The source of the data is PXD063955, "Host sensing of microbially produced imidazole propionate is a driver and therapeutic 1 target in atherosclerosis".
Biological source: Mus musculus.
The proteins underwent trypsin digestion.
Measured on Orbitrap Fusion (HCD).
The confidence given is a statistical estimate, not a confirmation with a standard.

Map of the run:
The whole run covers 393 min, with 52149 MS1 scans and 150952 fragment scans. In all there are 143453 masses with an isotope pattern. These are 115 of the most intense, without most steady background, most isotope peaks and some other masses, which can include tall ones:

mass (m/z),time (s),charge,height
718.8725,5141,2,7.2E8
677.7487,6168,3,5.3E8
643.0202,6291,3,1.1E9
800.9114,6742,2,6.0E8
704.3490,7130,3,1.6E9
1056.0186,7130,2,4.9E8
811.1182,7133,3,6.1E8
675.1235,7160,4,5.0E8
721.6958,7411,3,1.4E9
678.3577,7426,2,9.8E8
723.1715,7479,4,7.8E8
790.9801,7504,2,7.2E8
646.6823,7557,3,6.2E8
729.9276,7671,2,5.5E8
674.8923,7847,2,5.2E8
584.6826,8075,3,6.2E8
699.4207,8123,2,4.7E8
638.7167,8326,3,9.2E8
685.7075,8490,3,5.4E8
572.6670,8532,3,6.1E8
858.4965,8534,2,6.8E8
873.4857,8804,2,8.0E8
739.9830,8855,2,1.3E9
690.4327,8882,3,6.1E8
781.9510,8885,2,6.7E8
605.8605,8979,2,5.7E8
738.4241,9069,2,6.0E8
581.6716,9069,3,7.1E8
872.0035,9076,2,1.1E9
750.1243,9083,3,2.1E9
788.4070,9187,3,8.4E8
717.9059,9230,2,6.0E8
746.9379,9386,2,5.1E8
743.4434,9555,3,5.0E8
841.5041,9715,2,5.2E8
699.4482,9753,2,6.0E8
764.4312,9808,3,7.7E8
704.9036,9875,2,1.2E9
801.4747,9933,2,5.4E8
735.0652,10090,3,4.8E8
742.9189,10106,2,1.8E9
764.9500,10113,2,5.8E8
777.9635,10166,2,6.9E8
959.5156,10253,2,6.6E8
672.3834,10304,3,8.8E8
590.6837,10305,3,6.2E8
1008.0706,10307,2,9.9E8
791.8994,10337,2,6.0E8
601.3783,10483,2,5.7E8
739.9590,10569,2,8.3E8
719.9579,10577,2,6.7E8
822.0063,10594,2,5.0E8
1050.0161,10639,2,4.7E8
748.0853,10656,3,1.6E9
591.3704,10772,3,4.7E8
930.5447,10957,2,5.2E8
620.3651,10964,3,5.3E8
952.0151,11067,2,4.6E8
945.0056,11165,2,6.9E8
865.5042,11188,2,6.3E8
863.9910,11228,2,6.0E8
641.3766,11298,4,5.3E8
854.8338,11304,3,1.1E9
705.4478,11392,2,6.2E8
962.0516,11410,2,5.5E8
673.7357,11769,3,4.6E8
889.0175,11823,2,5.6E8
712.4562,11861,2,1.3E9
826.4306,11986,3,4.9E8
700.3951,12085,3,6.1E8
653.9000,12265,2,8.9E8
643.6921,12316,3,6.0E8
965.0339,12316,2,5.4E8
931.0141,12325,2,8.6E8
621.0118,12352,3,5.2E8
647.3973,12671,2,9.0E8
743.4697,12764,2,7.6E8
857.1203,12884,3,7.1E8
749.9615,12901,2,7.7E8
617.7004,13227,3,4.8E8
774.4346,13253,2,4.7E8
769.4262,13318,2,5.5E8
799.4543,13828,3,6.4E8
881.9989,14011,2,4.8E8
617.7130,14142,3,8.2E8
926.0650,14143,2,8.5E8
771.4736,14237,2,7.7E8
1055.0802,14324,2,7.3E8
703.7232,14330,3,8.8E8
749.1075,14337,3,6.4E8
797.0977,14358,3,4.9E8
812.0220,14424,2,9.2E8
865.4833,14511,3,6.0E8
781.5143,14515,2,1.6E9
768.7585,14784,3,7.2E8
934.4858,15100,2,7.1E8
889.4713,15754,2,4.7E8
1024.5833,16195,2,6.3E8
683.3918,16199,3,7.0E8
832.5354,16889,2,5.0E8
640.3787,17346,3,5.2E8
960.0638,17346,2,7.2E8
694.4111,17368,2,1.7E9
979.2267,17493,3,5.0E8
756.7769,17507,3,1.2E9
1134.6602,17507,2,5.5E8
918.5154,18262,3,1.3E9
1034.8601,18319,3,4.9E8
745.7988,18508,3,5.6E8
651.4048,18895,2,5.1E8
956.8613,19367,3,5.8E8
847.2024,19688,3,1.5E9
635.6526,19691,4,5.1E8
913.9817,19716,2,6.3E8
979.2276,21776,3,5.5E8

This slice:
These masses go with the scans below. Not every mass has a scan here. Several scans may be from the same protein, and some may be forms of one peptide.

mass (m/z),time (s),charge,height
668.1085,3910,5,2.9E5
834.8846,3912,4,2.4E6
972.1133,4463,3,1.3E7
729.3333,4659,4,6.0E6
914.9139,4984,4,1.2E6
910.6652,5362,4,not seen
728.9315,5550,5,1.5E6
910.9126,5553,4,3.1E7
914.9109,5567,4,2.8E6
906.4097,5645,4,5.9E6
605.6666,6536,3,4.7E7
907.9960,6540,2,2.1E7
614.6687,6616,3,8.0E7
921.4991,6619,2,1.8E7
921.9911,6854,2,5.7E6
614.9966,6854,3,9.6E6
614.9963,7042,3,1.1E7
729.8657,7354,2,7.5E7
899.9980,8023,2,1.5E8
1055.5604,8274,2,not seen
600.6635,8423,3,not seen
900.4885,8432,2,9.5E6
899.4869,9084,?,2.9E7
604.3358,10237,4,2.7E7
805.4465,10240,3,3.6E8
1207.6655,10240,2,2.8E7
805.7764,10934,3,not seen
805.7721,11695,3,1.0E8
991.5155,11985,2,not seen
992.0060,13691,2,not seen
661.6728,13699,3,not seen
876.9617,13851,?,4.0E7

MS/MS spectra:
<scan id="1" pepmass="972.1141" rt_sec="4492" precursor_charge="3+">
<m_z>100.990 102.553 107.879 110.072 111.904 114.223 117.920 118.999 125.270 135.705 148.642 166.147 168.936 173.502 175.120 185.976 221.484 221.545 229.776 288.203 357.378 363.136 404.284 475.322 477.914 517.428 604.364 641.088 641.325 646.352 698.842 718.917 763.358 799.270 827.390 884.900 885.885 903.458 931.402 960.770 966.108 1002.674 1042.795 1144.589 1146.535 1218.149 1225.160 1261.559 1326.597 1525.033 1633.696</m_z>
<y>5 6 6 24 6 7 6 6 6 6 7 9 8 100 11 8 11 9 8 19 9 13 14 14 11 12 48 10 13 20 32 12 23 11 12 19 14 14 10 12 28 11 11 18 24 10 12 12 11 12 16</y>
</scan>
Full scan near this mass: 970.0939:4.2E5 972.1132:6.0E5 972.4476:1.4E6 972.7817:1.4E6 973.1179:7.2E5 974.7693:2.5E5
Sequence: [TMTpro]-VAEPAENEHDEQDENGAEASAELR (confidence 99%)
Protein: Moesin (Msn, P26041)
Fragment matches: 175.120 [y1]; 288.203 [y2]; 646.352 [y6]; 903.458 [y9]; 1146.535 [y11]; 1261.559 [y12]; 1633.696 [y15]; 885.885 [y16(2+)]; 404.284 [b1]; 475.322 [b2]; 604.364 [b3]; 1144.589 [b8]; 641.325 [b9(2+)]; 698.842 [b10(2+)]; 763.358 [b11(2+)]; 827.390 [b12(2+)]; 884.900 [b13(2+)]; 966.108 [parent-H2O(3+)]; 110.072 [immonium H]

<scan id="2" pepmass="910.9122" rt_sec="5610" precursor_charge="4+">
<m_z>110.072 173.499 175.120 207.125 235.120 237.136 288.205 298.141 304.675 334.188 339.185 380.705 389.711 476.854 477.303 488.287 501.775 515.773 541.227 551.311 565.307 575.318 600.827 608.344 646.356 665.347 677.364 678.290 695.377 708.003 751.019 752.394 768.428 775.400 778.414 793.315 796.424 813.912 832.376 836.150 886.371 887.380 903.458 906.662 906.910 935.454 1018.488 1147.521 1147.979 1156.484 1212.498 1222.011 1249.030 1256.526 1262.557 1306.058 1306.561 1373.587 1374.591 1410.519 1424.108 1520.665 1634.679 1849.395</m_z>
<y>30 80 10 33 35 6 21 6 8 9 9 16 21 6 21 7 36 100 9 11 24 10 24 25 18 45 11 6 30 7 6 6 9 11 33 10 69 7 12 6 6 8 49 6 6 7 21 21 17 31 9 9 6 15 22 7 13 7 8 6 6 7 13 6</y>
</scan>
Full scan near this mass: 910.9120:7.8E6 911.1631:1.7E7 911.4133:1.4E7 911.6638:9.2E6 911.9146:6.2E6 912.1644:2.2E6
Relative to scan 1, the neutral mass is about 726.30 Da heavier. The peaks in common include scan 1's y1, y2, y6 and y9.
Sequence: [TMTpro]-TAMSTPHVAEPAENEHDEQDEN[Deamidated]GAEASAELR (confidence 99%)
Protein: Moesin (Msn, P26041)
Fragment matches: 175.120 [y1]; 288.205 [y2]; 488.287 [y4]; 575.318 [y5]; 646.356 [y6]; 775.400 [y7]; 903.458 [y9]; 1018.488 [y10]; 1147.521 [y11]; 1262.557 [y12]; 1634.679 [y15]; 886.371 [y16(2+)]; 1156.484 [y21(2+)]; 1256.526 [y23(2+)]; 1306.058 [y24(2+)]; 1374.591 [y25(2+)]; 477.303 [b2]; 608.344 [b3]; 695.377 [b4]; 796.424 [b5]; 515.773 [b7(2+)]; 565.307 [b8(2+)]; 600.827 [b9(2+)]; 665.347 [b10(2+)]; 813.912 [b13(2+)]; 935.454 [b15(2+)]; 708.003 [b17(3+)]; 751.019 [b18(3+)]; 1373.587 [y13-NH3]; 1147.979 [y21-NH3(2+)]; 1212.498 [y22-NH3(2+)]; 677.364 [b4-H2O]; 778.414 [b5-H2O]; 768.428 [a5]; 906.662 [parent-NH3(4+)]; 207.125 [internal PH-CO]; 235.120 [internal PH]; 237.136 [internal HV]; 298.141 [internal AEP]; 334.188 [internal PHV]; 541.227 [internal PAENE]; 678.290 [internal PAENEH]; 110.072 [immonium H]; 906.910 [parent-NH3(4+) 13C]; 1306.561 [y24(2+) 13C]

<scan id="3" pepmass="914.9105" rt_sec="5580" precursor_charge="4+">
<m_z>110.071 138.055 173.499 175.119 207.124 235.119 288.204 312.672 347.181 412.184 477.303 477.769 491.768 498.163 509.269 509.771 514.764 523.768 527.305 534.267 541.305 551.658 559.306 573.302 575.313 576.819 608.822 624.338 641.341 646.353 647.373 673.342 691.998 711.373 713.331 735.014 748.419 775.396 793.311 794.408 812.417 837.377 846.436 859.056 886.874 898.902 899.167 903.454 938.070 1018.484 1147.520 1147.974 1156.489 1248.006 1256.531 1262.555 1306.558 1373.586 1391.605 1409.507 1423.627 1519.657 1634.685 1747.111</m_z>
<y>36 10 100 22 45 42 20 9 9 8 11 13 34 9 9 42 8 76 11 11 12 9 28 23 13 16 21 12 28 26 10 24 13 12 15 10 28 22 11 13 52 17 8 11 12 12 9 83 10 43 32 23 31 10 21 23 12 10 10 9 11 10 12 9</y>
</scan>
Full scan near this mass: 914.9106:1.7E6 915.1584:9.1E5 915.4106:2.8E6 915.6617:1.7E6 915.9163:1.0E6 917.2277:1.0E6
Against scan 2, this peptide measures about 15.99 Da heavier. Recurring here: scan 2's y7, y9, y10, y11, y12, y15, y21(2+) and y23(2+). Shifted by that mass, divided by the ion's charge: scan 2's b3 to 624.338, b4 to 711.373, b5 to 812.417, b7(2+) to 523.768, b8(2+) to 573.302.
Sequence: [TMTpro]-TAM[Oxidation]STPHVAEPAENEHDEQDEN[Deamidated]GAEASAELR (confidence 99%)
Protein: Moesin (Msn, P26041)
Fragment matches: 175.119 [y1]; 288.204 [y2]; 575.313 [y5]; 646.353 [y6]; 775.396 [y7]; 846.436 [y8]; 903.454 [y9]; 1018.484 [y10]; 1147.520 [y11]; 1262.555 [y12]; 1519.657 [y14]; 1634.685 [y15]; 1156.489 [y21(2+)]; 1256.531 [y23(2+)]; 477.303 [b2]; 624.338 [b3]; 711.373 [b4]; 812.417 [b5]; 523.768 [b7(2+)]; 573.302 [b8(2+)]; 608.822 [b9(2+)]; 673.342 [b10(2+)]; 713.331 [b17(3+)]; 837.377 [b20(3+)]; 1373.586 [y13-NH3]; 1147.974 [y21-NH3(2+)]; 1248.006 [y23-NH3(2+)]; 647.373 [b4-CH4SO]; 748.419 [b5-CH4SO]; 794.408 [b5-H2O]; 514.764 [b7-H2O(2+)]; 207.124 [internal PH-CO]; 235.119 [internal PH]; 412.184 [internal PAEN]; 534.267 [internal PHVAE]; 110.071 [immonium H]

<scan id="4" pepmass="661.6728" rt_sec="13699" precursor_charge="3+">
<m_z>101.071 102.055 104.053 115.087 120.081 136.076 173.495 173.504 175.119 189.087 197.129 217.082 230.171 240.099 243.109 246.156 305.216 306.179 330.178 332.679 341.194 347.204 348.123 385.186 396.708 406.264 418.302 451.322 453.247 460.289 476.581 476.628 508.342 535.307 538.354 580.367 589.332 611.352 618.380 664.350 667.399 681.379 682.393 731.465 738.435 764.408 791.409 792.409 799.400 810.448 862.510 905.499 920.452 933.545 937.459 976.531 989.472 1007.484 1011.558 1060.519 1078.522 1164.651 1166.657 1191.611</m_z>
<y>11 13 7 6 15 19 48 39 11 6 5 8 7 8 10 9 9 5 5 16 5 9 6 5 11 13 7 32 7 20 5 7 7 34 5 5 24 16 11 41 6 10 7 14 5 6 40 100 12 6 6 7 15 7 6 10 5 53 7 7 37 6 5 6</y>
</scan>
Sequence: [TMTpro]-TQ[Deamidated]EQLASEMAELTAR (confidence 99%)
Protein: Moesin (Msn, P26041)
Fragment matches: 175.119 [y1]; 246.156 [y2]; 347.204 [y3]; 460.289 [y4]; 589.332 [y5]; 791.409 [y7]; 920.452 [y8]; 1007.484 [y9]; 1078.522 [y10]; 1191.611 [y11]; 406.264 [b1]; 535.307 [b2]; 664.350 [b3]; 792.409 [b4]; 905.499 [b5]; 976.531 [b6]; 330.178 [y3-NH3]; 989.472 [y9-H2O]; 1060.519 [y10-H2O]; 764.408 [a4]; 189.087 [internal SE-CO]; 217.082 [internal SE]; 348.123 [internal SEM]; 101.071 [immonium Q]; 102.055 [immonium E]; 104.053 [immonium M]; 305.216 [tag ion]

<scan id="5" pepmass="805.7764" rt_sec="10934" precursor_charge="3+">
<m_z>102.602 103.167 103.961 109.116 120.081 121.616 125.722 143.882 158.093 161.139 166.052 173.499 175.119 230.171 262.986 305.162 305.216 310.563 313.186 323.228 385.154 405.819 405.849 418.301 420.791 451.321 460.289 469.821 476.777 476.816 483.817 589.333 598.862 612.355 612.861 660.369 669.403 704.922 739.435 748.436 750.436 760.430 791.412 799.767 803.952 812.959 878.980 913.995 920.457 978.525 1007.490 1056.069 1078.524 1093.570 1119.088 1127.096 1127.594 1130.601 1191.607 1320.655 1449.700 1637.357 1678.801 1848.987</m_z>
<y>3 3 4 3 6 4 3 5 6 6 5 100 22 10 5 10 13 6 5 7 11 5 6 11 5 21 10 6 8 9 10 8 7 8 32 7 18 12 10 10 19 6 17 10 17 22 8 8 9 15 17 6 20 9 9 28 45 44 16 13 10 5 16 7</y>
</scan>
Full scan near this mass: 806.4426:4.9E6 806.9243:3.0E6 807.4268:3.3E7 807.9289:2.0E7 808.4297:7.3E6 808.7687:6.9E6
Against scan 4, this peptide measures about 432.31 Da heavier. Shared peaks include that scan's y1, y4, y5, y7, y8, y9, y10 and y11.
Sequence: [TMTpro]-K[TMTpro]TQEQ[Deamidated]LASEMAELTAR (confidence 99%)
Protein: Moesin (Msn, P26041)
Fragment matches: 175.119 [y1]; 460.289 [y4]; 589.333 [y5]; 660.369 [y6]; 791.412 [y7]; 920.457 [y8]; 1007.490 [y9]; 1078.524 [y10]; 1191.607 [y11]; 1320.655 [y12]; 1449.700 [y13]; 1678.801 [y15]; 483.817 [b3(2+)]; 612.861 [b5(2+)]; 669.403 [b6(2+)]; 704.922 [b7(2+)]; 748.436 [b8(2+)]; 812.959 [b9(2+)]; 913.995 [b11(2+)]; 978.525 [b12(2+)]; 158.093 [y1-NH3]; 739.435 [b8-H2O(2+)]; 803.952 [b9-H2O(2+)]; 799.767 [parent-H2O(3+)]; 305.216 [tag ion]

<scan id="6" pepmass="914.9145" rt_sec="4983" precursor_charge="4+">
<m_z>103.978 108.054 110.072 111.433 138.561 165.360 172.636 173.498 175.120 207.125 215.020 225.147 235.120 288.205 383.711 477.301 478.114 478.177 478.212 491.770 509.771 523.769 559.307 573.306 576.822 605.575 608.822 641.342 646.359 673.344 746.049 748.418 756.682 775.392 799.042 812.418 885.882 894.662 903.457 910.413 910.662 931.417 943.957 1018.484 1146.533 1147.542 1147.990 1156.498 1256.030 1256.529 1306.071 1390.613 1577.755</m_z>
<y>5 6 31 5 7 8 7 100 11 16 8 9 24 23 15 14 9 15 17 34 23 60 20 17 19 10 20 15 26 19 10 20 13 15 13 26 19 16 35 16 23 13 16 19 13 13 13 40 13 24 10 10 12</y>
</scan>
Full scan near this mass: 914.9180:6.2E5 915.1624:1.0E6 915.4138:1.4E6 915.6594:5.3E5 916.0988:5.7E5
The same precursor as scan 3, but 10 min earlier. Shared peaks include scan 3's y2, y6, y7, y9, y10, y11, y21(2+) and y23(2+).
Sequence: [TMTpro]-TAM[Oxidation]STPHVAEPAENEHDEQDEN[Deamidated]GAEASAELR (confidence 98%)
Protein: Moesin (Msn, P26041)
Fragment matches: 175.120 [y1]; 288.205 [y2]; 646.359 [y6]; 775.392 [y7]; 903.457 [y9]; 1018.484 [y10]; 1147.542 [y11]; 1390.613 [y13]; 1156.498 [y21(2+)]; 1256.529 [y23(2+)]; 1306.071 [y24(2+)]; 477.301 [b2]; 812.418 [b5]; 523.769 [b7(2+)]; 573.306 [b8(2+)]; 608.822 [b9(2+)]; 673.344 [b10(2+)]; 799.042 [b19(3+)]; 1147.990 [y21-NH3(2+)]; 748.418 [b5-CH4SO]; 910.413 [parent-H2O(4+)]; 910.662 [parent-NH3(4+)]; 207.125 [internal PH-CO]; 235.120 [internal PH]; 110.072 [immonium H]

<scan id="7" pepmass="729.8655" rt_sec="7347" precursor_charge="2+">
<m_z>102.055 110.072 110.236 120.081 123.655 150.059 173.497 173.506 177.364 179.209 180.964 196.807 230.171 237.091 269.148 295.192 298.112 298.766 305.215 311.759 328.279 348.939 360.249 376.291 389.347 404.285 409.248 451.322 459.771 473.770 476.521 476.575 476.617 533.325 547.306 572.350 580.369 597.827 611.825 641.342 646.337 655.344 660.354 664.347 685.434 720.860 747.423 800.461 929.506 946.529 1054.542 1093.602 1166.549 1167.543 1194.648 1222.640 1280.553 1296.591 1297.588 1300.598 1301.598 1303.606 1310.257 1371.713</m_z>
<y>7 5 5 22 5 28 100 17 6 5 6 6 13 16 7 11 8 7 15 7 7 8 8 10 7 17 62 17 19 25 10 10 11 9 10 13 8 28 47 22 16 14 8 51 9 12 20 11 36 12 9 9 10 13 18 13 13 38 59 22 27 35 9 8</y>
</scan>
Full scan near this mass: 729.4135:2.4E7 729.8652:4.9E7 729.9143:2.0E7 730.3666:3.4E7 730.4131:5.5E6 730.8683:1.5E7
Sequence: [TMTpro]-QRIDEFESM (confidence 60%)
Protein: Moesin (Msn, P26041) (or a close relative), if the peptide is right
Fragment matches: 150.059 [y1]; 237.091 [y2]; 409.248 [b4(2+)]; 946.529 [b5]; 473.770 [b5(2+)]; 1093.602 [b6]; 547.306 [b6(2+)]; 1222.640 [b7]; 611.825 [b7(2+)]; 655.344 [b8(2+)]; 572.350 [b2-NH3]; 685.434 [b3-NH3]; 800.461 [b4-NH3]; 929.506 [b5-NH3]; 646.337 [b8-H2O(2+)]; 1194.648 [a7]; 720.860 [parent-H2O(2+)]; 102.055 [immonium E]; 120.081 [immonium F]; 305.215 [tag ion]

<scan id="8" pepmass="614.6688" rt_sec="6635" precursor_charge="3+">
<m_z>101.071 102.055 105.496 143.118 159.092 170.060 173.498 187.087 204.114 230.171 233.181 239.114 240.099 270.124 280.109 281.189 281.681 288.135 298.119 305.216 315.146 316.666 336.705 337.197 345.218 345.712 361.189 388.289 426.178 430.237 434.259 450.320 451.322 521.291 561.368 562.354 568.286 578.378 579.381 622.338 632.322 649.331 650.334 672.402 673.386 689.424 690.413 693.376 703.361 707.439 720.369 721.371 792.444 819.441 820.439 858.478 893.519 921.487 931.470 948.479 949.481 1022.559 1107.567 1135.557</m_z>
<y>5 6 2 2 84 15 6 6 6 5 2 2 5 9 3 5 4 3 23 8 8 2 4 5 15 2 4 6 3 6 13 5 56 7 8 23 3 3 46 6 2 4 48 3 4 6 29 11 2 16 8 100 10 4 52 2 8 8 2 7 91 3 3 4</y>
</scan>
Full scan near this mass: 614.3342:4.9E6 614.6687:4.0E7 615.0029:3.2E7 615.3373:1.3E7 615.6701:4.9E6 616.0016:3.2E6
Sequence: [TMTpro]-ESEAVEWQQK[TMTpro] (confidence 99%)
Protein: Moesin (Msn, P26041)
Fragment matches: 451.322 [y1]; 579.381 [y2]; 707.439 [y3]; 893.519 [y4]; 1022.559 [y5]; 434.259 [b1]; 521.291 [b2]; 650.334 [b3]; 721.371 [b4]; 820.439 [b5]; 949.481 [b6]; 1135.557 [b7]; 561.368 [y2-H2O]; 562.354 [y2-NH3]; 281.681 [y2-NH3(2+)]; 689.424 [y3-H2O]; 690.413 [y3-NH3]; 345.712 [y3-NH3(2+)]; 632.322 [b3-H2O]; 703.361 [b4-H2O]; 931.470 [b6-H2O]; 622.338 [a3]; 693.376 [a4]; 792.444 [a5]; 921.487 [a6]; 1107.567 [a7]; 315.146 [internal WQ]; 101.071 [immonium Q]; 102.055 [immonium E]; 159.092 [immonium W]; 305.216 [tag ion]

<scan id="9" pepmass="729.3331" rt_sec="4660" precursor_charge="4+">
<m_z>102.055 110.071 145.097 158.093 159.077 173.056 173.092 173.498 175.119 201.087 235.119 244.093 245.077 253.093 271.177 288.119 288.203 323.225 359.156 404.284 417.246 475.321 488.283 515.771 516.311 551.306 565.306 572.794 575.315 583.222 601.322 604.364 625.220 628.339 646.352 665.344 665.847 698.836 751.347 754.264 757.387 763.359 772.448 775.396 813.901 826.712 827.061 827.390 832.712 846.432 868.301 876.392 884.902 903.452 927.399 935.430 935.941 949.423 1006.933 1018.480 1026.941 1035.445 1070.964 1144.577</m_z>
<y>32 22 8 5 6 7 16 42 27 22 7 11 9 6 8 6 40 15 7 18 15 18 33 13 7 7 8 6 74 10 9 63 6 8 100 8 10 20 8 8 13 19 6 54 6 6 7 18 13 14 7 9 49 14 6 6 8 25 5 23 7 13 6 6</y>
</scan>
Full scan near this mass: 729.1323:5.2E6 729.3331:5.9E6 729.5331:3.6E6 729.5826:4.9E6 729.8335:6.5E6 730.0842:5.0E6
The same neutral mass as scan 1, in a different charge state, but 3 min later. Recurring here: scan 1's b10(2+), b11(2+), b12(2+), b13(2+), y1, y2, y6 and y9.
Sequence: [TMTpro]-VAEPAENEHDEQDENGAEASAELR (confidence 99%)
Protein: Moesin (Msn, P26041)
Fragment matches: 175.119 [y1]; 288.203 [y2]; 417.246 [y3]; 488.283 [y4]; 575.315 [y5]; 646.352 [y6]; 775.396 [y7]; 846.432 [y8]; 903.452 [y9]; 404.284 [b1]; 475.321 [b2]; 604.364 [b3]; 772.448 [b5]; 1144.577 [b8]; 698.836 [b10(2+)]; 763.359 [b11(2+)]; 827.390 [b12(2+)]; 884.902 [b13(2+)]; 949.423 [b14(2+)]; 158.093 [y1-NH3]; 271.177 [y2-NH3]; 628.339 [y6-H2O]; 757.387 [y7-H2O]; 876.392 [b13-NH3(2+)]; 159.077 [internal AS]; 173.092 [internal AE-CO]; 201.087 [internal AE]; 244.093 [internal EN]; 245.077 [internal DE]; 253.093 [internal HD]; 288.119 [internal EAS]; 359.156 [internal AEAS]; 102.055 [immonium E]; 110.071 [immonium H]

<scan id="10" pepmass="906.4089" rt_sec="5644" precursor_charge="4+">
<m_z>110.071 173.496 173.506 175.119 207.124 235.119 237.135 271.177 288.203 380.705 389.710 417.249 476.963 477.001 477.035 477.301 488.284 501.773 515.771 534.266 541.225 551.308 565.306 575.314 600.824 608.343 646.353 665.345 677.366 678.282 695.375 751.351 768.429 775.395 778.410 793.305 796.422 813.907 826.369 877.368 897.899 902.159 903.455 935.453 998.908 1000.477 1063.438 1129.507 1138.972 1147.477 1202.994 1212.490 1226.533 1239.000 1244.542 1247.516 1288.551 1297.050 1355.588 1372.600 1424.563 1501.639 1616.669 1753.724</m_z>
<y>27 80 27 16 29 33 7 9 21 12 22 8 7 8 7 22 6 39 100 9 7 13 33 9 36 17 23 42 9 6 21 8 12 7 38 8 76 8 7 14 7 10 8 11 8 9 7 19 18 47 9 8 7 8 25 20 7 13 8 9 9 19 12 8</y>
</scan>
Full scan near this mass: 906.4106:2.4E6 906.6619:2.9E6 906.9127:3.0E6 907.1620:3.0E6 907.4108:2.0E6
Against scan 2, this peptide measures about 18.01 Da lighter. Shared peaks include that scan's b15(2+), y1, y2, y4, y5, y6, y7 and y9. Shifted by that mass, divided by the ion's charge: that scan's y10 to 1000.477, y11 to 1129.507, y12 to 1244.542, y15 to 1616.669, y16(2+) to 877.368.
Sequence: [TMTpro]-TAMSTPHVAEPAENEHDEQDEN[Ammonia-loss]GAEASAELR (confidence 75%)
Protein: Moesin (Msn, P26041), if the peptide is right
Fragment matches: 175.119 [y1]; 288.203 [y2]; 417.249 [y3]; 488.284 [y4]; 575.314 [y5]; 646.353 [y6]; 775.395 [y7]; 903.455 [y9]; 1000.477 [y10]; 1129.507 [y11]; 1244.542 [y12]; 1372.600 [y13]; 1501.639 [y14]; 1616.669 [y15]; 1753.724 [y16]; 877.368 [y16(2+)]; 998.908 [y18(2+)]; 1063.438 [y19(2+)]; 1147.477 [y21(2+)]; 1247.516 [y23(2+)]; 1297.050 [y24(2+)]; 477.301 [b2]; 608.343 [b3]; 695.375 [b4]; 796.422 [b5]; 515.771 [b7(2+)]; 565.306 [b8(2+)]; 600.824 [b9(2+)]; 665.345 [b10(2+)]; 813.907 [b13(2+)]; 935.453 [b15(2+)]; 271.177 [y2-NH3]; 1226.533 [y12-H2O]; 1138.972 [y21-NH3(2+)]; 1202.994 [y22-H2O(2+)]; 1239.000 [y23-NH3(2+)]; 1288.551 [y24-NH3(2+)]; 677.366 [b4-H2O]; 778.410 [b5-H2O]; 768.429 [a5]; 902.159 [parent-NH3(4+)]; 207.124 [internal PH-CO]; 235.119 [internal PH]; 237.135 [internal HV]; 534.266 [internal PHVAE]; 541.225 [internal PAENE]; 678.282 [internal PAENEH]; 110.071 [immonium H]

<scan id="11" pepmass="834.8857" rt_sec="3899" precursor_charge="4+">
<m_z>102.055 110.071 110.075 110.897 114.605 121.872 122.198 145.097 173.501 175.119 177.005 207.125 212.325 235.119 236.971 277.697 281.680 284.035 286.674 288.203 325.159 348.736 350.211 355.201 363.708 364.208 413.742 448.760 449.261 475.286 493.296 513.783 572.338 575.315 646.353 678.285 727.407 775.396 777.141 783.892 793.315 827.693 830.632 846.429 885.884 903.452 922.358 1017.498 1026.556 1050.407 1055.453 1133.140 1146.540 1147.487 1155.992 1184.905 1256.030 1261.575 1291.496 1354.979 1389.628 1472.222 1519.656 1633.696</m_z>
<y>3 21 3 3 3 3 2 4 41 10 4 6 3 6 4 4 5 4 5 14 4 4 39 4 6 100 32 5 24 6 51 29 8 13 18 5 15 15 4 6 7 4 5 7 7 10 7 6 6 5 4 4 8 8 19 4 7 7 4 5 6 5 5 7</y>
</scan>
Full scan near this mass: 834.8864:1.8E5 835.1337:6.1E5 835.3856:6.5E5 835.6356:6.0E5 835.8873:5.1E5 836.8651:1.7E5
Relative to scan 1, this peptide measures about 422.19 Da heavier. Shared peaks include scan 1's y1, y2, y6, y9, y11, y12, y15 and y16(2+). Moved by the same mass: scan 1's b3 to 1026.556 (b7 here).
Sequence: [TMTpro]-STPHVAEPAENEHDEQDENGAEASAELR (confidence 99%)
Protein: Moesin (Msn, P26041)
Fragment matches: 175.119 [y1]; 288.203 [y2]; 575.315 [y5]; 646.353 [y6]; 775.396 [y7]; 846.429 [y8]; 903.452 [y9]; 1017.498 [y10]; 1146.540 [y11]; 1261.575 [y12]; 1389.628 [y13]; 1633.696 [y15]; 885.884 [y16(2+)]; 1155.992 [y21(2+)]; 1256.030 [y23(2+)]; 493.296 [b2]; 727.407 [b4]; 364.208 [b4(2+)]; 413.742 [b5(2+)]; 449.261 [b6(2+)]; 1026.556 [b7]; 513.783 [b7(2+)]; 783.892 [b12(2+)]; 1147.487 [y21-NH3(2+)]; 475.286 [b2-H2O]; 572.338 [b3-H2O]; 355.201 [b4-H2O(2+)]; 830.632 [parent-NH3(4+)]; 207.125 [internal PH-CO]; 235.119 [internal PH]; 678.285 [internal PAENEH]; 102.055 [immonium E]; 110.071 [immonium H]

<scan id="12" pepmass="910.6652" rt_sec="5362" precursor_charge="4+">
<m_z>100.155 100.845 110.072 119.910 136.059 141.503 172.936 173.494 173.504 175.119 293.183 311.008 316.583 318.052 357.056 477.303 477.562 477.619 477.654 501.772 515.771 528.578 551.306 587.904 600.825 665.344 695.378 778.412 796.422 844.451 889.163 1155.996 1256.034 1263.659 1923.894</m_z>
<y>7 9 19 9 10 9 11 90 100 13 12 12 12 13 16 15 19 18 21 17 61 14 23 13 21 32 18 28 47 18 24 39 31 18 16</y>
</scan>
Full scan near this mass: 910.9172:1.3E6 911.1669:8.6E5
Compared with scan 2, the neutral mass is about 0.99 Da lighter. The peaks in common include scan 2's b2, b4, b5, b7(2+), b9(2+), b10(2+) and y1. Moved by the same mass, divided by the ion's charge: scan 2's y21(2+) to 1155.996, y23(2+) to 1256.034.
Sequence: [TMTpro]-TAMSTPHVAEPAENEHDEQDENGAEASAELR (confidence 90%)
Protein: Moesin (Msn, P26041)
Fragment matches: 175.119 [y1]; 1155.996 [y21(2+)]; 1256.034 [y23(2+)]; 477.303 [b2]; 695.378 [b4]; 796.422 [b5]; 515.771 [b7(2+)]; 600.825 [b9(2+)]; 665.344 [b10(2+)]; 778.412 [b5-H2O]; 110.072 [immonium H]

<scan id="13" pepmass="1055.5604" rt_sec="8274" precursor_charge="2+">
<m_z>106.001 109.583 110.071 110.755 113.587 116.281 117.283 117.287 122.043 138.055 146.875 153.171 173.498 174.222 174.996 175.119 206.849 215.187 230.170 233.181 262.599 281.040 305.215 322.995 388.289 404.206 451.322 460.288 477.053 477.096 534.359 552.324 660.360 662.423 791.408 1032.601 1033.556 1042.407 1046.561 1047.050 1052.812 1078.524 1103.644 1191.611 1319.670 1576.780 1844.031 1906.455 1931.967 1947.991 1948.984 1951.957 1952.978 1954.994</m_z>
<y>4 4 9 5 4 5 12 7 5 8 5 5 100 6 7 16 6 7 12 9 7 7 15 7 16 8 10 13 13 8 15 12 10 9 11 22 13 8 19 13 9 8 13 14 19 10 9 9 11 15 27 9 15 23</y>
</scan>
Relative to scan 5, this peptide measures about 305.20 Da lighter. Shared peaks include that scan's y1, y4, y6, y7, y10 and y11.
Sequence: K[TMTpro]TQEQLASEMAELTAR (confidence 95%)
Protein: Moesin (Msn, P26041)
Fragment matches: 175.119 [y1]; 460.288 [y4]; 660.360 [y6]; 791.408 [y7]; 1078.524 [y10]; 1191.611 [y11]; 1319.670 [y12]; 1576.780 [y14]; 534.359 [b2]; 662.423 [b3]; 1032.601 [b6]; 1103.644 [b7]; 1046.561 [parent-H2O(2+)]; 1047.050 [parent-NH3(2+)]; 305.215 [tag ion]

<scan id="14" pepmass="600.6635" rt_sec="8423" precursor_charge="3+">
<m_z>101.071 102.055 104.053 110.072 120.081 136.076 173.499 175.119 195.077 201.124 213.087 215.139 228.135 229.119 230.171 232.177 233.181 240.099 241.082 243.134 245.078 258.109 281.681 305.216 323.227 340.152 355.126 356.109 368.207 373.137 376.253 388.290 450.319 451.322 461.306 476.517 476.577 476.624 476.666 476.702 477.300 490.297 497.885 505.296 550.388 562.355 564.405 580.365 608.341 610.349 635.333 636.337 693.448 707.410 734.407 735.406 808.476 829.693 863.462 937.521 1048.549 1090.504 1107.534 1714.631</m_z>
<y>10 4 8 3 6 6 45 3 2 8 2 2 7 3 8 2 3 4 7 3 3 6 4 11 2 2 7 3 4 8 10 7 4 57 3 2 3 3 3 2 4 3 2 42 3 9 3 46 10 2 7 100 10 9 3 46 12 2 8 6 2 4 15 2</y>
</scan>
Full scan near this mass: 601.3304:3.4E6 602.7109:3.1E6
Sequence: [TMTpro]-AQ[Deamidated]MVQEDLEK[TMTpro] (confidence 99%)
Protein: Moesin (Msn, P26041)
Fragment matches: 451.322 [y1]; 580.365 [y2]; 693.448 [y3]; 808.476 [y4]; 937.521 [y5]; 376.253 [b1]; 505.296 [b2]; 636.337 [b3]; 735.406 [b4]; 863.462 [b5]; 1107.534 [b7]; 562.355 [y2-H2O]; 281.681 [y2-H2O(2+)]; 1048.549 [y6-NH3]; 1090.504 [b7-NH3]; 477.300 [a2]; 608.341 [a3]; 707.410 [a4]; 201.124 [internal DL-CO]; 215.139 [internal LE-CO]; 228.135 [internal VQ]; 229.119 [internal DL]; 240.099 [internal QE-H2O]; 243.134 [internal LE]; 245.078 [internal ED]; 258.109 [internal QE]; 355.126 [internal QED-H2O]; 373.137 [internal QED]; 101.071 [immonium Q]; 102.055 [immonium E]; 104.053 [immonium M]; 305.216 [tag ion]

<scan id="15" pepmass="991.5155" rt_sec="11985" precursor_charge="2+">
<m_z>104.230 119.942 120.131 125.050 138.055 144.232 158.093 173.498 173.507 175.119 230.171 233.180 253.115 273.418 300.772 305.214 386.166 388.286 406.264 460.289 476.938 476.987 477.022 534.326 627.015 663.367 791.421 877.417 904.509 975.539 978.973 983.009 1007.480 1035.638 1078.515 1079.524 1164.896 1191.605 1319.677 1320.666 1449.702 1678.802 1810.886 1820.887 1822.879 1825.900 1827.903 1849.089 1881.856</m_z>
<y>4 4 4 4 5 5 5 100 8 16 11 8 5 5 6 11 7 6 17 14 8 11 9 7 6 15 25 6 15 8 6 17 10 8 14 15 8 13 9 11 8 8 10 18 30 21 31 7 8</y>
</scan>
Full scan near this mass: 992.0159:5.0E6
Against scan 4, this peptide measures about 0.98 Da lighter. The peaks in common include that scan's b1, y1, y4, y9 and y10. Shifted by that mass: that scan's b2 to 534.326, b3 to 663.367, b4 to 791.421, b5 to 904.509, b6 to 975.539.
Sequence: [TMTpro]-TQEQLASEMAELTAR (confidence 99%)
Protein: Moesin (Msn, P26041)
Fragment matches: 175.119 [y1]; 460.289 [y4]; 1007.480 [y9]; 1078.515 [y10]; 1319.677 [y12]; 406.264 [b1]; 534.326 [b2]; 663.367 [b3]; 791.421 [b4]; 904.509 [b5]; 975.539 [b6]; 1191.605 [b8]; 158.093 [y1-NH3]; 983.009 [parent-NH3(2+)]; 386.166 [internal QEQ]; 305.214 [tag ion]; 1079.524 [y10 13C]

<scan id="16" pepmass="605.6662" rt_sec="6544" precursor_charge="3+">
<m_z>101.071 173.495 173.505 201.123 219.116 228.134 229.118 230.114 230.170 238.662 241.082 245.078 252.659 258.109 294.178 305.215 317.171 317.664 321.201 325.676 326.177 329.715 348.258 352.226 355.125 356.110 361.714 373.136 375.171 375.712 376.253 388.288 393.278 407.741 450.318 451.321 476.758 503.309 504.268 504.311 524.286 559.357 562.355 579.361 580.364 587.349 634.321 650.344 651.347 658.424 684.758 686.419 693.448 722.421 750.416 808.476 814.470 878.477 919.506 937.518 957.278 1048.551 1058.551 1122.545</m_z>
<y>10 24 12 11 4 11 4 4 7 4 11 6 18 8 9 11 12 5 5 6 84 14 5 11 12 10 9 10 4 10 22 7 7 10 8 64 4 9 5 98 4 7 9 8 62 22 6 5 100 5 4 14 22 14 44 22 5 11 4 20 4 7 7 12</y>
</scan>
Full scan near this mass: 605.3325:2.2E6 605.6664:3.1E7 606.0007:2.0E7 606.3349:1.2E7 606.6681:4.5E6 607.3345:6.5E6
Compared with scan 14, the neutral mass is about 15.01 Da heavier. Recurring here: scan 14's b1, y1, y2, y3, y4 and y5. Shifted by that mass: that scan's b3 to 651.347, b4 to 750.416, b5 to 878.477, b7 to 1122.545.
Sequence: [TMTpro]-AQM[Oxidation]VQEDLEK[TMTpro] (confidence 99%)
Protein: Moesin (Msn, P26041)
Fragment matches: 451.321 [y1]; 580.364 [y2]; 693.448 [y3]; 808.476 [y4]; 937.518 [y5]; 376.253 [b1]; 504.311 [b2]; 651.347 [b3]; 750.416 [b4]; 878.477 [b5]; 1122.545 [b7]; 562.355 [y2-H2O]; 919.506 [y5-H2O]; 1048.551 [y6-NH3]; 524.286 [y6-H2O(2+)]; 587.349 [b3-CH4SO]; 634.321 [b3-NH3]; 686.419 [b4-CH4SO]; 1058.551 [b7-CH4SO]; 348.258 [a1]; 722.421 [a4]; 201.123 [internal DL-CO]; 228.134 [internal VQ]; 229.118 [internal DL]; 230.114 [internal QE-CO]; 245.078 [internal ED]; 258.109 [internal QE]; 355.125 [internal QED-H2O]; 373.136 [internal QED]; 375.171 [internal QM[Oxidation]V]; 101.071 [immonium Q]; 305.215 [tag ion]

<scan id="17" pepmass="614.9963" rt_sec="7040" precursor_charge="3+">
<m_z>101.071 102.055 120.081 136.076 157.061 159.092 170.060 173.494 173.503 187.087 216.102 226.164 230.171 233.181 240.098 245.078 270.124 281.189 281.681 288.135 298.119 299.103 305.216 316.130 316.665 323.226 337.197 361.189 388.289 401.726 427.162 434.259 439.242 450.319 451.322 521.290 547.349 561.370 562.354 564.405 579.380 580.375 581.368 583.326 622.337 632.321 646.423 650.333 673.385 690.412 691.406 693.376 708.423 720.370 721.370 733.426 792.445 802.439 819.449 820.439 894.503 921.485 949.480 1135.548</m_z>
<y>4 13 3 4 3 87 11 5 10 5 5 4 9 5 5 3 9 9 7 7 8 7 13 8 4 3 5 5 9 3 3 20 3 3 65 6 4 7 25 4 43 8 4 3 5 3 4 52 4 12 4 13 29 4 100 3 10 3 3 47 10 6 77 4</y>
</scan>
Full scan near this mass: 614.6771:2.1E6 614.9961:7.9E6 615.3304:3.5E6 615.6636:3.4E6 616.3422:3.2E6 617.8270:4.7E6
Compared with scan 8, this peptide measures about 0.98 Da heavier. Recurring here: that scan's b1, b2, b3, b4, b5, b6, y1 and y2. Shifted by that mass: scan 8's y3 to 708.423, y4 to 894.503.
Sequence: [TMTpro]-ESEAVEWQ[Deamidated]QK[TMTpro] (confidence 99%)
Protein: Moesin (Msn, P26041)
Fragment matches: 451.322 [y1]; 226.164 [y1(2+)]; 579.380 [y2]; 708.423 [y3]; 894.503 [y4]; 434.259 [b1]; 521.290 [b2]; 650.333 [b3]; 721.370 [b4]; 820.439 [b5]; 949.480 [b6]; 561.370 [y2-H2O]; 562.354 [y2-NH3]; 281.681 [y2-NH3(2+)]; 690.412 [y3-H2O]; 439.242 [y4-NH3(2+)]; 632.321 [b3-H2O]; 622.337 [a3]; 693.376 [a4]; 792.445 [a5]; 921.485 [a6]; 288.135 [internal EW-CO]; 298.119 [internal EW-H2O]; 316.130 [internal EW]; 101.071 [immonium Q]; 102.055 [immonium E]; 159.092 [immonium W]; 305.216 [tag ion]

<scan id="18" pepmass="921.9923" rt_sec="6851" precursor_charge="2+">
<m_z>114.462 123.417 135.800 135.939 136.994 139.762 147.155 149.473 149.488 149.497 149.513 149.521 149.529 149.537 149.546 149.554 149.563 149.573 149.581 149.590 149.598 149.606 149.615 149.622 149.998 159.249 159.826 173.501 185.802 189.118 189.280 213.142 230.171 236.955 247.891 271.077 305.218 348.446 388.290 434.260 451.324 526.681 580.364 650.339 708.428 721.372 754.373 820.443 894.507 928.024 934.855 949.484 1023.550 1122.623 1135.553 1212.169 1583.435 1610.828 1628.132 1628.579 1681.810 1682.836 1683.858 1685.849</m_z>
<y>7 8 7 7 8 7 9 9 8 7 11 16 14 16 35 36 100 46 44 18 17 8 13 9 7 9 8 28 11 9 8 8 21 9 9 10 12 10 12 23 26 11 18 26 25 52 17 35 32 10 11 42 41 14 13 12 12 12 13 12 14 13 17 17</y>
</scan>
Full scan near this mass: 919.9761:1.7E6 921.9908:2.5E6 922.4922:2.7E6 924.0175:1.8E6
The same neutral mass as scan 17, in a different charge state, but 3 min earlier. A modification may sit on another residue here, which would move the fragments between the two sites. Shared peaks include that scan's b1, b3, b4, b5, b6, y1, y3 and y4.
Sequence: [TMTpro]-ESEAVEWQQ[Deamidated]K[TMTpro] (confidence 98%)
Protein: Moesin (Msn, P26041)
Fragment matches: 451.324 [y1]; 580.364 [y2]; 708.428 [y3]; 894.507 [y4]; 1023.550 [y5]; 1122.623 [y6]; 434.260 [b1]; 650.339 [b3]; 721.372 [b4]; 820.443 [b5]; 949.484 [b6]; 1135.553 [b7]; 305.218 [tag ion]

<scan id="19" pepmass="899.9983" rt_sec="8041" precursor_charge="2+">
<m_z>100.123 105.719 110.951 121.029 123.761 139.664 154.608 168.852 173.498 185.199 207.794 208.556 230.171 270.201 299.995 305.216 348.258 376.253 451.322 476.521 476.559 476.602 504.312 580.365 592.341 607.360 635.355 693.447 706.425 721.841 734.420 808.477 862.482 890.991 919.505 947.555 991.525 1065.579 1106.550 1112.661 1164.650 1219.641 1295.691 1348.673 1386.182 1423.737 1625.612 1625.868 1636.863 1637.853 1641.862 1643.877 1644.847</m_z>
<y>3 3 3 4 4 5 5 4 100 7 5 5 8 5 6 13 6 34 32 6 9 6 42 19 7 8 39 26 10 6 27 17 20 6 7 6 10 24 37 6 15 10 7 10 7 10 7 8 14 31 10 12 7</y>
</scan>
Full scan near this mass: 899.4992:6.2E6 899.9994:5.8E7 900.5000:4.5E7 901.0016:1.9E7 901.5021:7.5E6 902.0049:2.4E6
Compared with scan 14, this peptide measures about 0.99 Da lighter. Recurring here: scan 14's b1, y1, y2, y3 and y4. Moved by the same mass: scan 14's b2 to 504.312, b3 to 635.355, b4 to 734.420, b5 to 862.482, b7 to 1106.550.
Sequence: [TMTpro]-AQMVQEDLEK[TMTpro] (confidence 99%)
Protein: Moesin (Msn, P26041)
Fragment matches: 451.322 [y1]; 580.365 [y2]; 693.447 [y3]; 808.477 [y4]; 1065.579 [y6]; 1164.650 [y7]; 1295.691 [y8]; 1423.737 [y9]; 376.253 [b1]; 504.312 [b2]; 635.355 [b3]; 734.420 [b4]; 862.482 [b5]; 991.525 [b6]; 1106.550 [b7]; 1219.641 [b8]; 1348.673 [b9]; 919.505 [y5-H2O]; 348.258 [a1]; 607.360 [a3]; 706.425 [a4]; 890.991 [parent-H2O(2+)]; 305.216 [tag ion]

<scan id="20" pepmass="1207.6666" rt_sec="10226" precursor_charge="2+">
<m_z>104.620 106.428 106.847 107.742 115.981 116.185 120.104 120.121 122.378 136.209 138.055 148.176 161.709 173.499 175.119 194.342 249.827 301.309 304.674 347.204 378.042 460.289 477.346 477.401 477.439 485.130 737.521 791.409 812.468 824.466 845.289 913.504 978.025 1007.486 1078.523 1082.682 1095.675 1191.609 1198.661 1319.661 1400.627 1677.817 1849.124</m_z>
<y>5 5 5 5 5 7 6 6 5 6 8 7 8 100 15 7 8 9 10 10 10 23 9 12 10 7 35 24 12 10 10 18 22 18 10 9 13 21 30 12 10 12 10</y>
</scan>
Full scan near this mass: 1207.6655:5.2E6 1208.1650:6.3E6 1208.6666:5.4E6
Relative to scan 13, this peptide measures about 304.21 Da heavier. Shared peaks include that scan's y1, y4, y7, y10, y11 and y12.
Sequence: [TMTpro]-K[TMTpro]TQEQLASEMAELTAR (confidence 99%)
Protein: Moesin (Msn, P26041)
Fragment matches: 175.119 [y1]; 347.204 [y3]; 460.289 [y4]; 791.409 [y7]; 1007.486 [y9]; 1078.523 [y10]; 1191.609 [y11]; 1319.661 [y12]; 1677.817 [y15]; 737.521 [b1]; 1095.675 [b4]; 812.468 [b9(2+)]; 913.504 [b11(2+)]; 978.025 [b12(2+)]; 1198.661 [parent-H2O(2+)]

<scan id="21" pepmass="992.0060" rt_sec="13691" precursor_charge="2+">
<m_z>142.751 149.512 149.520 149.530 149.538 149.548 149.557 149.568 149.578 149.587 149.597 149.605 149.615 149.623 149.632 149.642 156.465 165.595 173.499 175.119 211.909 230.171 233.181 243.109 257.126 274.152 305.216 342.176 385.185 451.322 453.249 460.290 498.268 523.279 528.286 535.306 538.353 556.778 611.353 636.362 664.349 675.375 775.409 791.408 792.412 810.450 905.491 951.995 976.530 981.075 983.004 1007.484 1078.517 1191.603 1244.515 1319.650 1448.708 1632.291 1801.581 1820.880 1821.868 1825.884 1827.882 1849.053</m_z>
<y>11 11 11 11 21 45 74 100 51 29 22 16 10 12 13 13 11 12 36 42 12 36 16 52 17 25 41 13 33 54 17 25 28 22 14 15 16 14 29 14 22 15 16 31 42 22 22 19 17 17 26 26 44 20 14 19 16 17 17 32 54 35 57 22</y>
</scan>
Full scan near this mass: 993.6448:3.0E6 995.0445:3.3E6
Same neutral mass as scan 4, in a different charge state and at about the same time. Recurring here: scan 4's b5, b6, y1, y4, y7, y9, y10 and y11.
Sequence: [TMTpro]-TQ[Deamidated]EQLASEMAELTAR (confidence 98%)
Protein: Moesin (Msn, P26041)
Fragment matches: 175.119 [y1]; 460.290 [y4]; 791.408 [y7]; 1007.484 [y9]; 1078.517 [y10]; 1191.603 [y11]; 1448.708 [y13]; 535.306 [b2]; 664.349 [b3]; 792.412 [b4]; 905.491 [b5]; 976.530 [b6]; 983.004 [parent-H2O(2+)]; 305.216 [tag ion]

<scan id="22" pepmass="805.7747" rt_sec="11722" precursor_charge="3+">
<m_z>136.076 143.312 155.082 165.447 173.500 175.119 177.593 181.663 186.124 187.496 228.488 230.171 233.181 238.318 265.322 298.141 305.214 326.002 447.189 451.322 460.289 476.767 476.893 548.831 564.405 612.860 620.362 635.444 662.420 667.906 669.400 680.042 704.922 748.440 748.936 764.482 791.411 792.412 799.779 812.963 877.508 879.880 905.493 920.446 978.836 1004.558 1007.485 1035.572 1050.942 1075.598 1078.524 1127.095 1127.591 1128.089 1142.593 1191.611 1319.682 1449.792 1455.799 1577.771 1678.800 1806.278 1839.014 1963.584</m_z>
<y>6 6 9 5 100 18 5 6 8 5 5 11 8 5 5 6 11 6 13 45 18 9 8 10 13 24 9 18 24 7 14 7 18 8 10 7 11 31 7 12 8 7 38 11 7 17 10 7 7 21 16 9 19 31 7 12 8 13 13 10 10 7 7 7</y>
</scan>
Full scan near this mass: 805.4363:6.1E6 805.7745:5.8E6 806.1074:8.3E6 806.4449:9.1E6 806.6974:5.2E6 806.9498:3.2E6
The same precursor as scan 5, but 13 min later. A modification may sit on another residue here, which would move the fragments between the two sites. Recurring here: that scan's y1, y4, y7, y8, y9, y10, y11 and y15.
Sequence: [TMTpro]-K[TMTpro]TQ[Deamidated]EQLASEMAELTAR (confidence 95%)
Protein: Moesin (Msn, P26041)
Fragment matches: 175.119 [y1]; 460.289 [y4]; 791.411 [y7]; 920.446 [y8]; 1007.485 [y9]; 1078.524 [y10]; 1191.611 [y11]; 1678.800 [y15]; 548.831 [b4(2+)]; 612.860 [b5(2+)]; 669.400 [b6(2+)]; 704.922 [b7(2+)]; 748.440 [b8(2+)]; 812.963 [b9(2+)]; 905.493 [b11-NH3(2+)]; 799.779 [parent-H2O(3+)]; 305.214 [tag ion]; 748.936 [b8(2+) 13C]

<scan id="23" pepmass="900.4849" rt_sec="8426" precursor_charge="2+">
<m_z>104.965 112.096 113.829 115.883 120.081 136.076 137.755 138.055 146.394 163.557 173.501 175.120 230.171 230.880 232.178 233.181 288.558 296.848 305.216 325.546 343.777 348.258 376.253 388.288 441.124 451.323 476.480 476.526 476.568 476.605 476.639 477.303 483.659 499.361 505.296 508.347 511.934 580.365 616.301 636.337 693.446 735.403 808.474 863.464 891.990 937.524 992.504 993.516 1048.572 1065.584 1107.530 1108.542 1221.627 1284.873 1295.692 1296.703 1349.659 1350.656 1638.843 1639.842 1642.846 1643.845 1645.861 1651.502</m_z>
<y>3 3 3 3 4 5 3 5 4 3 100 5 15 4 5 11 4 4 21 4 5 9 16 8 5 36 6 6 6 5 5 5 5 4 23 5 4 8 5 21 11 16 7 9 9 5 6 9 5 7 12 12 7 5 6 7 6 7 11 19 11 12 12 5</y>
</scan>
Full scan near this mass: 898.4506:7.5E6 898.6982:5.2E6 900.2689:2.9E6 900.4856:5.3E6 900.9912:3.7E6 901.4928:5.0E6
The same neutral mass as scan 14, in a different charge state and at about the same time. Shared peaks include scan 14's b4, b5, b7, y1, y2, y3, y4 and y5.
Sequence: [TMTpro]-AQ[Deamidated]MVQEDLEK[TMTpro] (confidence 99%)
Protein: Moesin (Msn, P26041)
Fragment matches: 451.323 [y1]; 580.365 [y2]; 693.446 [y3]; 808.474 [y4]; 937.524 [y5]; 1065.584 [y6]; 1295.692 [y8]; 376.253 [b1]; 505.296 [b2]; 636.337 [b3]; 735.403 [b4]; 863.464 [b5]; 992.504 [b6]; 1107.530 [b7]; 1349.659 [b9]; 348.258 [a1]; 477.303 [a2]; 891.990 [parent-NH3(2+)]; 305.216 [tag ion]; 1108.542 [b7 13C]; 1296.703 [y8 13C]; 1350.656 [b9 13C]

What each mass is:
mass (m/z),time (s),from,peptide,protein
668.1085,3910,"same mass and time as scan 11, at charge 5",[TMTpro]-STPHVAEPAENEHDEQDENGAEASAELR,Msn
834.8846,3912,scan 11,[TMTpro]-STPHVAEPAENEHDEQDENGAEASAELR,Msn
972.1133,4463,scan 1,[TMTpro]-VAEPAENEHDEQDENGAEASAELR,Msn
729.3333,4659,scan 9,[TMTpro]-VAEPAENEHDEQDENGAEASAELR,Msn
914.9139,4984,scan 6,[TMTpro]-TAM[Oxidation]STPHVAEPAENEHDEQDEN[Deamidated]GAEASAELR,Msn
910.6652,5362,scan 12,[TMTpro]-TAMSTPHVAEPAENEHDEQDENGAEASAELR,Msn
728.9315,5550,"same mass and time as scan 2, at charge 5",[TMTpro]-TAMSTPHVAEPAENEHDEQDEN[Deamidated]GAEASAELR,Msn
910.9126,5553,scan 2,[TMTpro]-TAMSTPHVAEPAENEHDEQDEN[Deamidated]GAEASAELR,Msn
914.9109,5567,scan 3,[TMTpro]-TAM[Oxidation]STPHVAEPAENEHDEQDEN[Deamidated]GAEASAELR,Msn
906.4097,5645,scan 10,[TMTpro]-TAMSTPHVAEPAENEHDEQDEN[Ammonia-loss]GAEASAELR (uncertain),"Msn, if the peptide is right"
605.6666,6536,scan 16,[TMTpro]-AQM[Oxidation]VQEDLEK[TMTpro],Msn
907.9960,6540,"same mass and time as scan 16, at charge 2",[TMTpro]-AQM[Oxidation]VQEDLEK[TMTpro],Msn
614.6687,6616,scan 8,[TMTpro]-ESEAVEWQQK[TMTpro],Msn
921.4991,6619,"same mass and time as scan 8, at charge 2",[TMTpro]-ESEAVEWQQK[TMTpro],Msn
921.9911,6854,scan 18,[TMTpro]-ESEAVEWQQ[Deamidated]K[TMTpro],Msn
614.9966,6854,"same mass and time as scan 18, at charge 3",[TMTpro]-ESEAVEWQQ[Deamidated]K[TMTpro],Msn
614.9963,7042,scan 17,[TMTpro]-ESEAVEWQ[Deamidated]QK[TMTpro],Msn
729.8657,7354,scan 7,[TMTpro]-QRIDEFESM (uncertain),"Msn (or a close relative), if the peptide is right"
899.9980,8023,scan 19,[TMTpro]-AQMVQEDLEK[TMTpro],Msn
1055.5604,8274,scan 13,K[TMTpro]TQEQLASEMAELTAR,Msn
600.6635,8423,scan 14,[TMTpro]-AQ[Deamidated]MVQEDLEK[TMTpro],Msn
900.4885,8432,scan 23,[TMTpro]-AQ[Deamidated]MVQEDLEK[TMTpro],Msn
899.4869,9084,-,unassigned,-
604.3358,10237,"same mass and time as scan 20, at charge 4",[TMTpro]-K[TMTpro]TQEQLASEMAELTAR,Msn
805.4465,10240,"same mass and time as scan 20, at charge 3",[TMTpro]-K[TMTpro]TQEQLASEMAELTAR,Msn
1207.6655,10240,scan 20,[TMTpro]-K[TMTpro]TQEQLASEMAELTAR,Msn
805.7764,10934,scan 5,[TMTpro]-K[TMTpro]TQEQ[Deamidated]LASEMAELTAR,Msn
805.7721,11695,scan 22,[TMTpro]-K[TMTpro]TQ[Deamidated]EQLASEMAELTAR,Msn
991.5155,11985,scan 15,[TMTpro]-TQEQLASEMAELTAR,Msn
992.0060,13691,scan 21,[TMTpro]-TQ[Deamidated]EQLASEMAELTAR,Msn
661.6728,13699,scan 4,[TMTpro]-TQ[Deamidated]EQLASEMAELTAR,Msn
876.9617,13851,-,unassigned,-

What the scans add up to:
- Scans 1, 2, 3, 4, 5, 6, 8, 9, 11, 12, 13, 14, 15, 16, 17, 18, 19, 20, 21, 22 and 23: 7 peptides of Moesin (Msn, P26041). These scans cover residues 412-427, 439-458 and 465-495 of its 577 residues. Scans 7 and 10 may belong here too.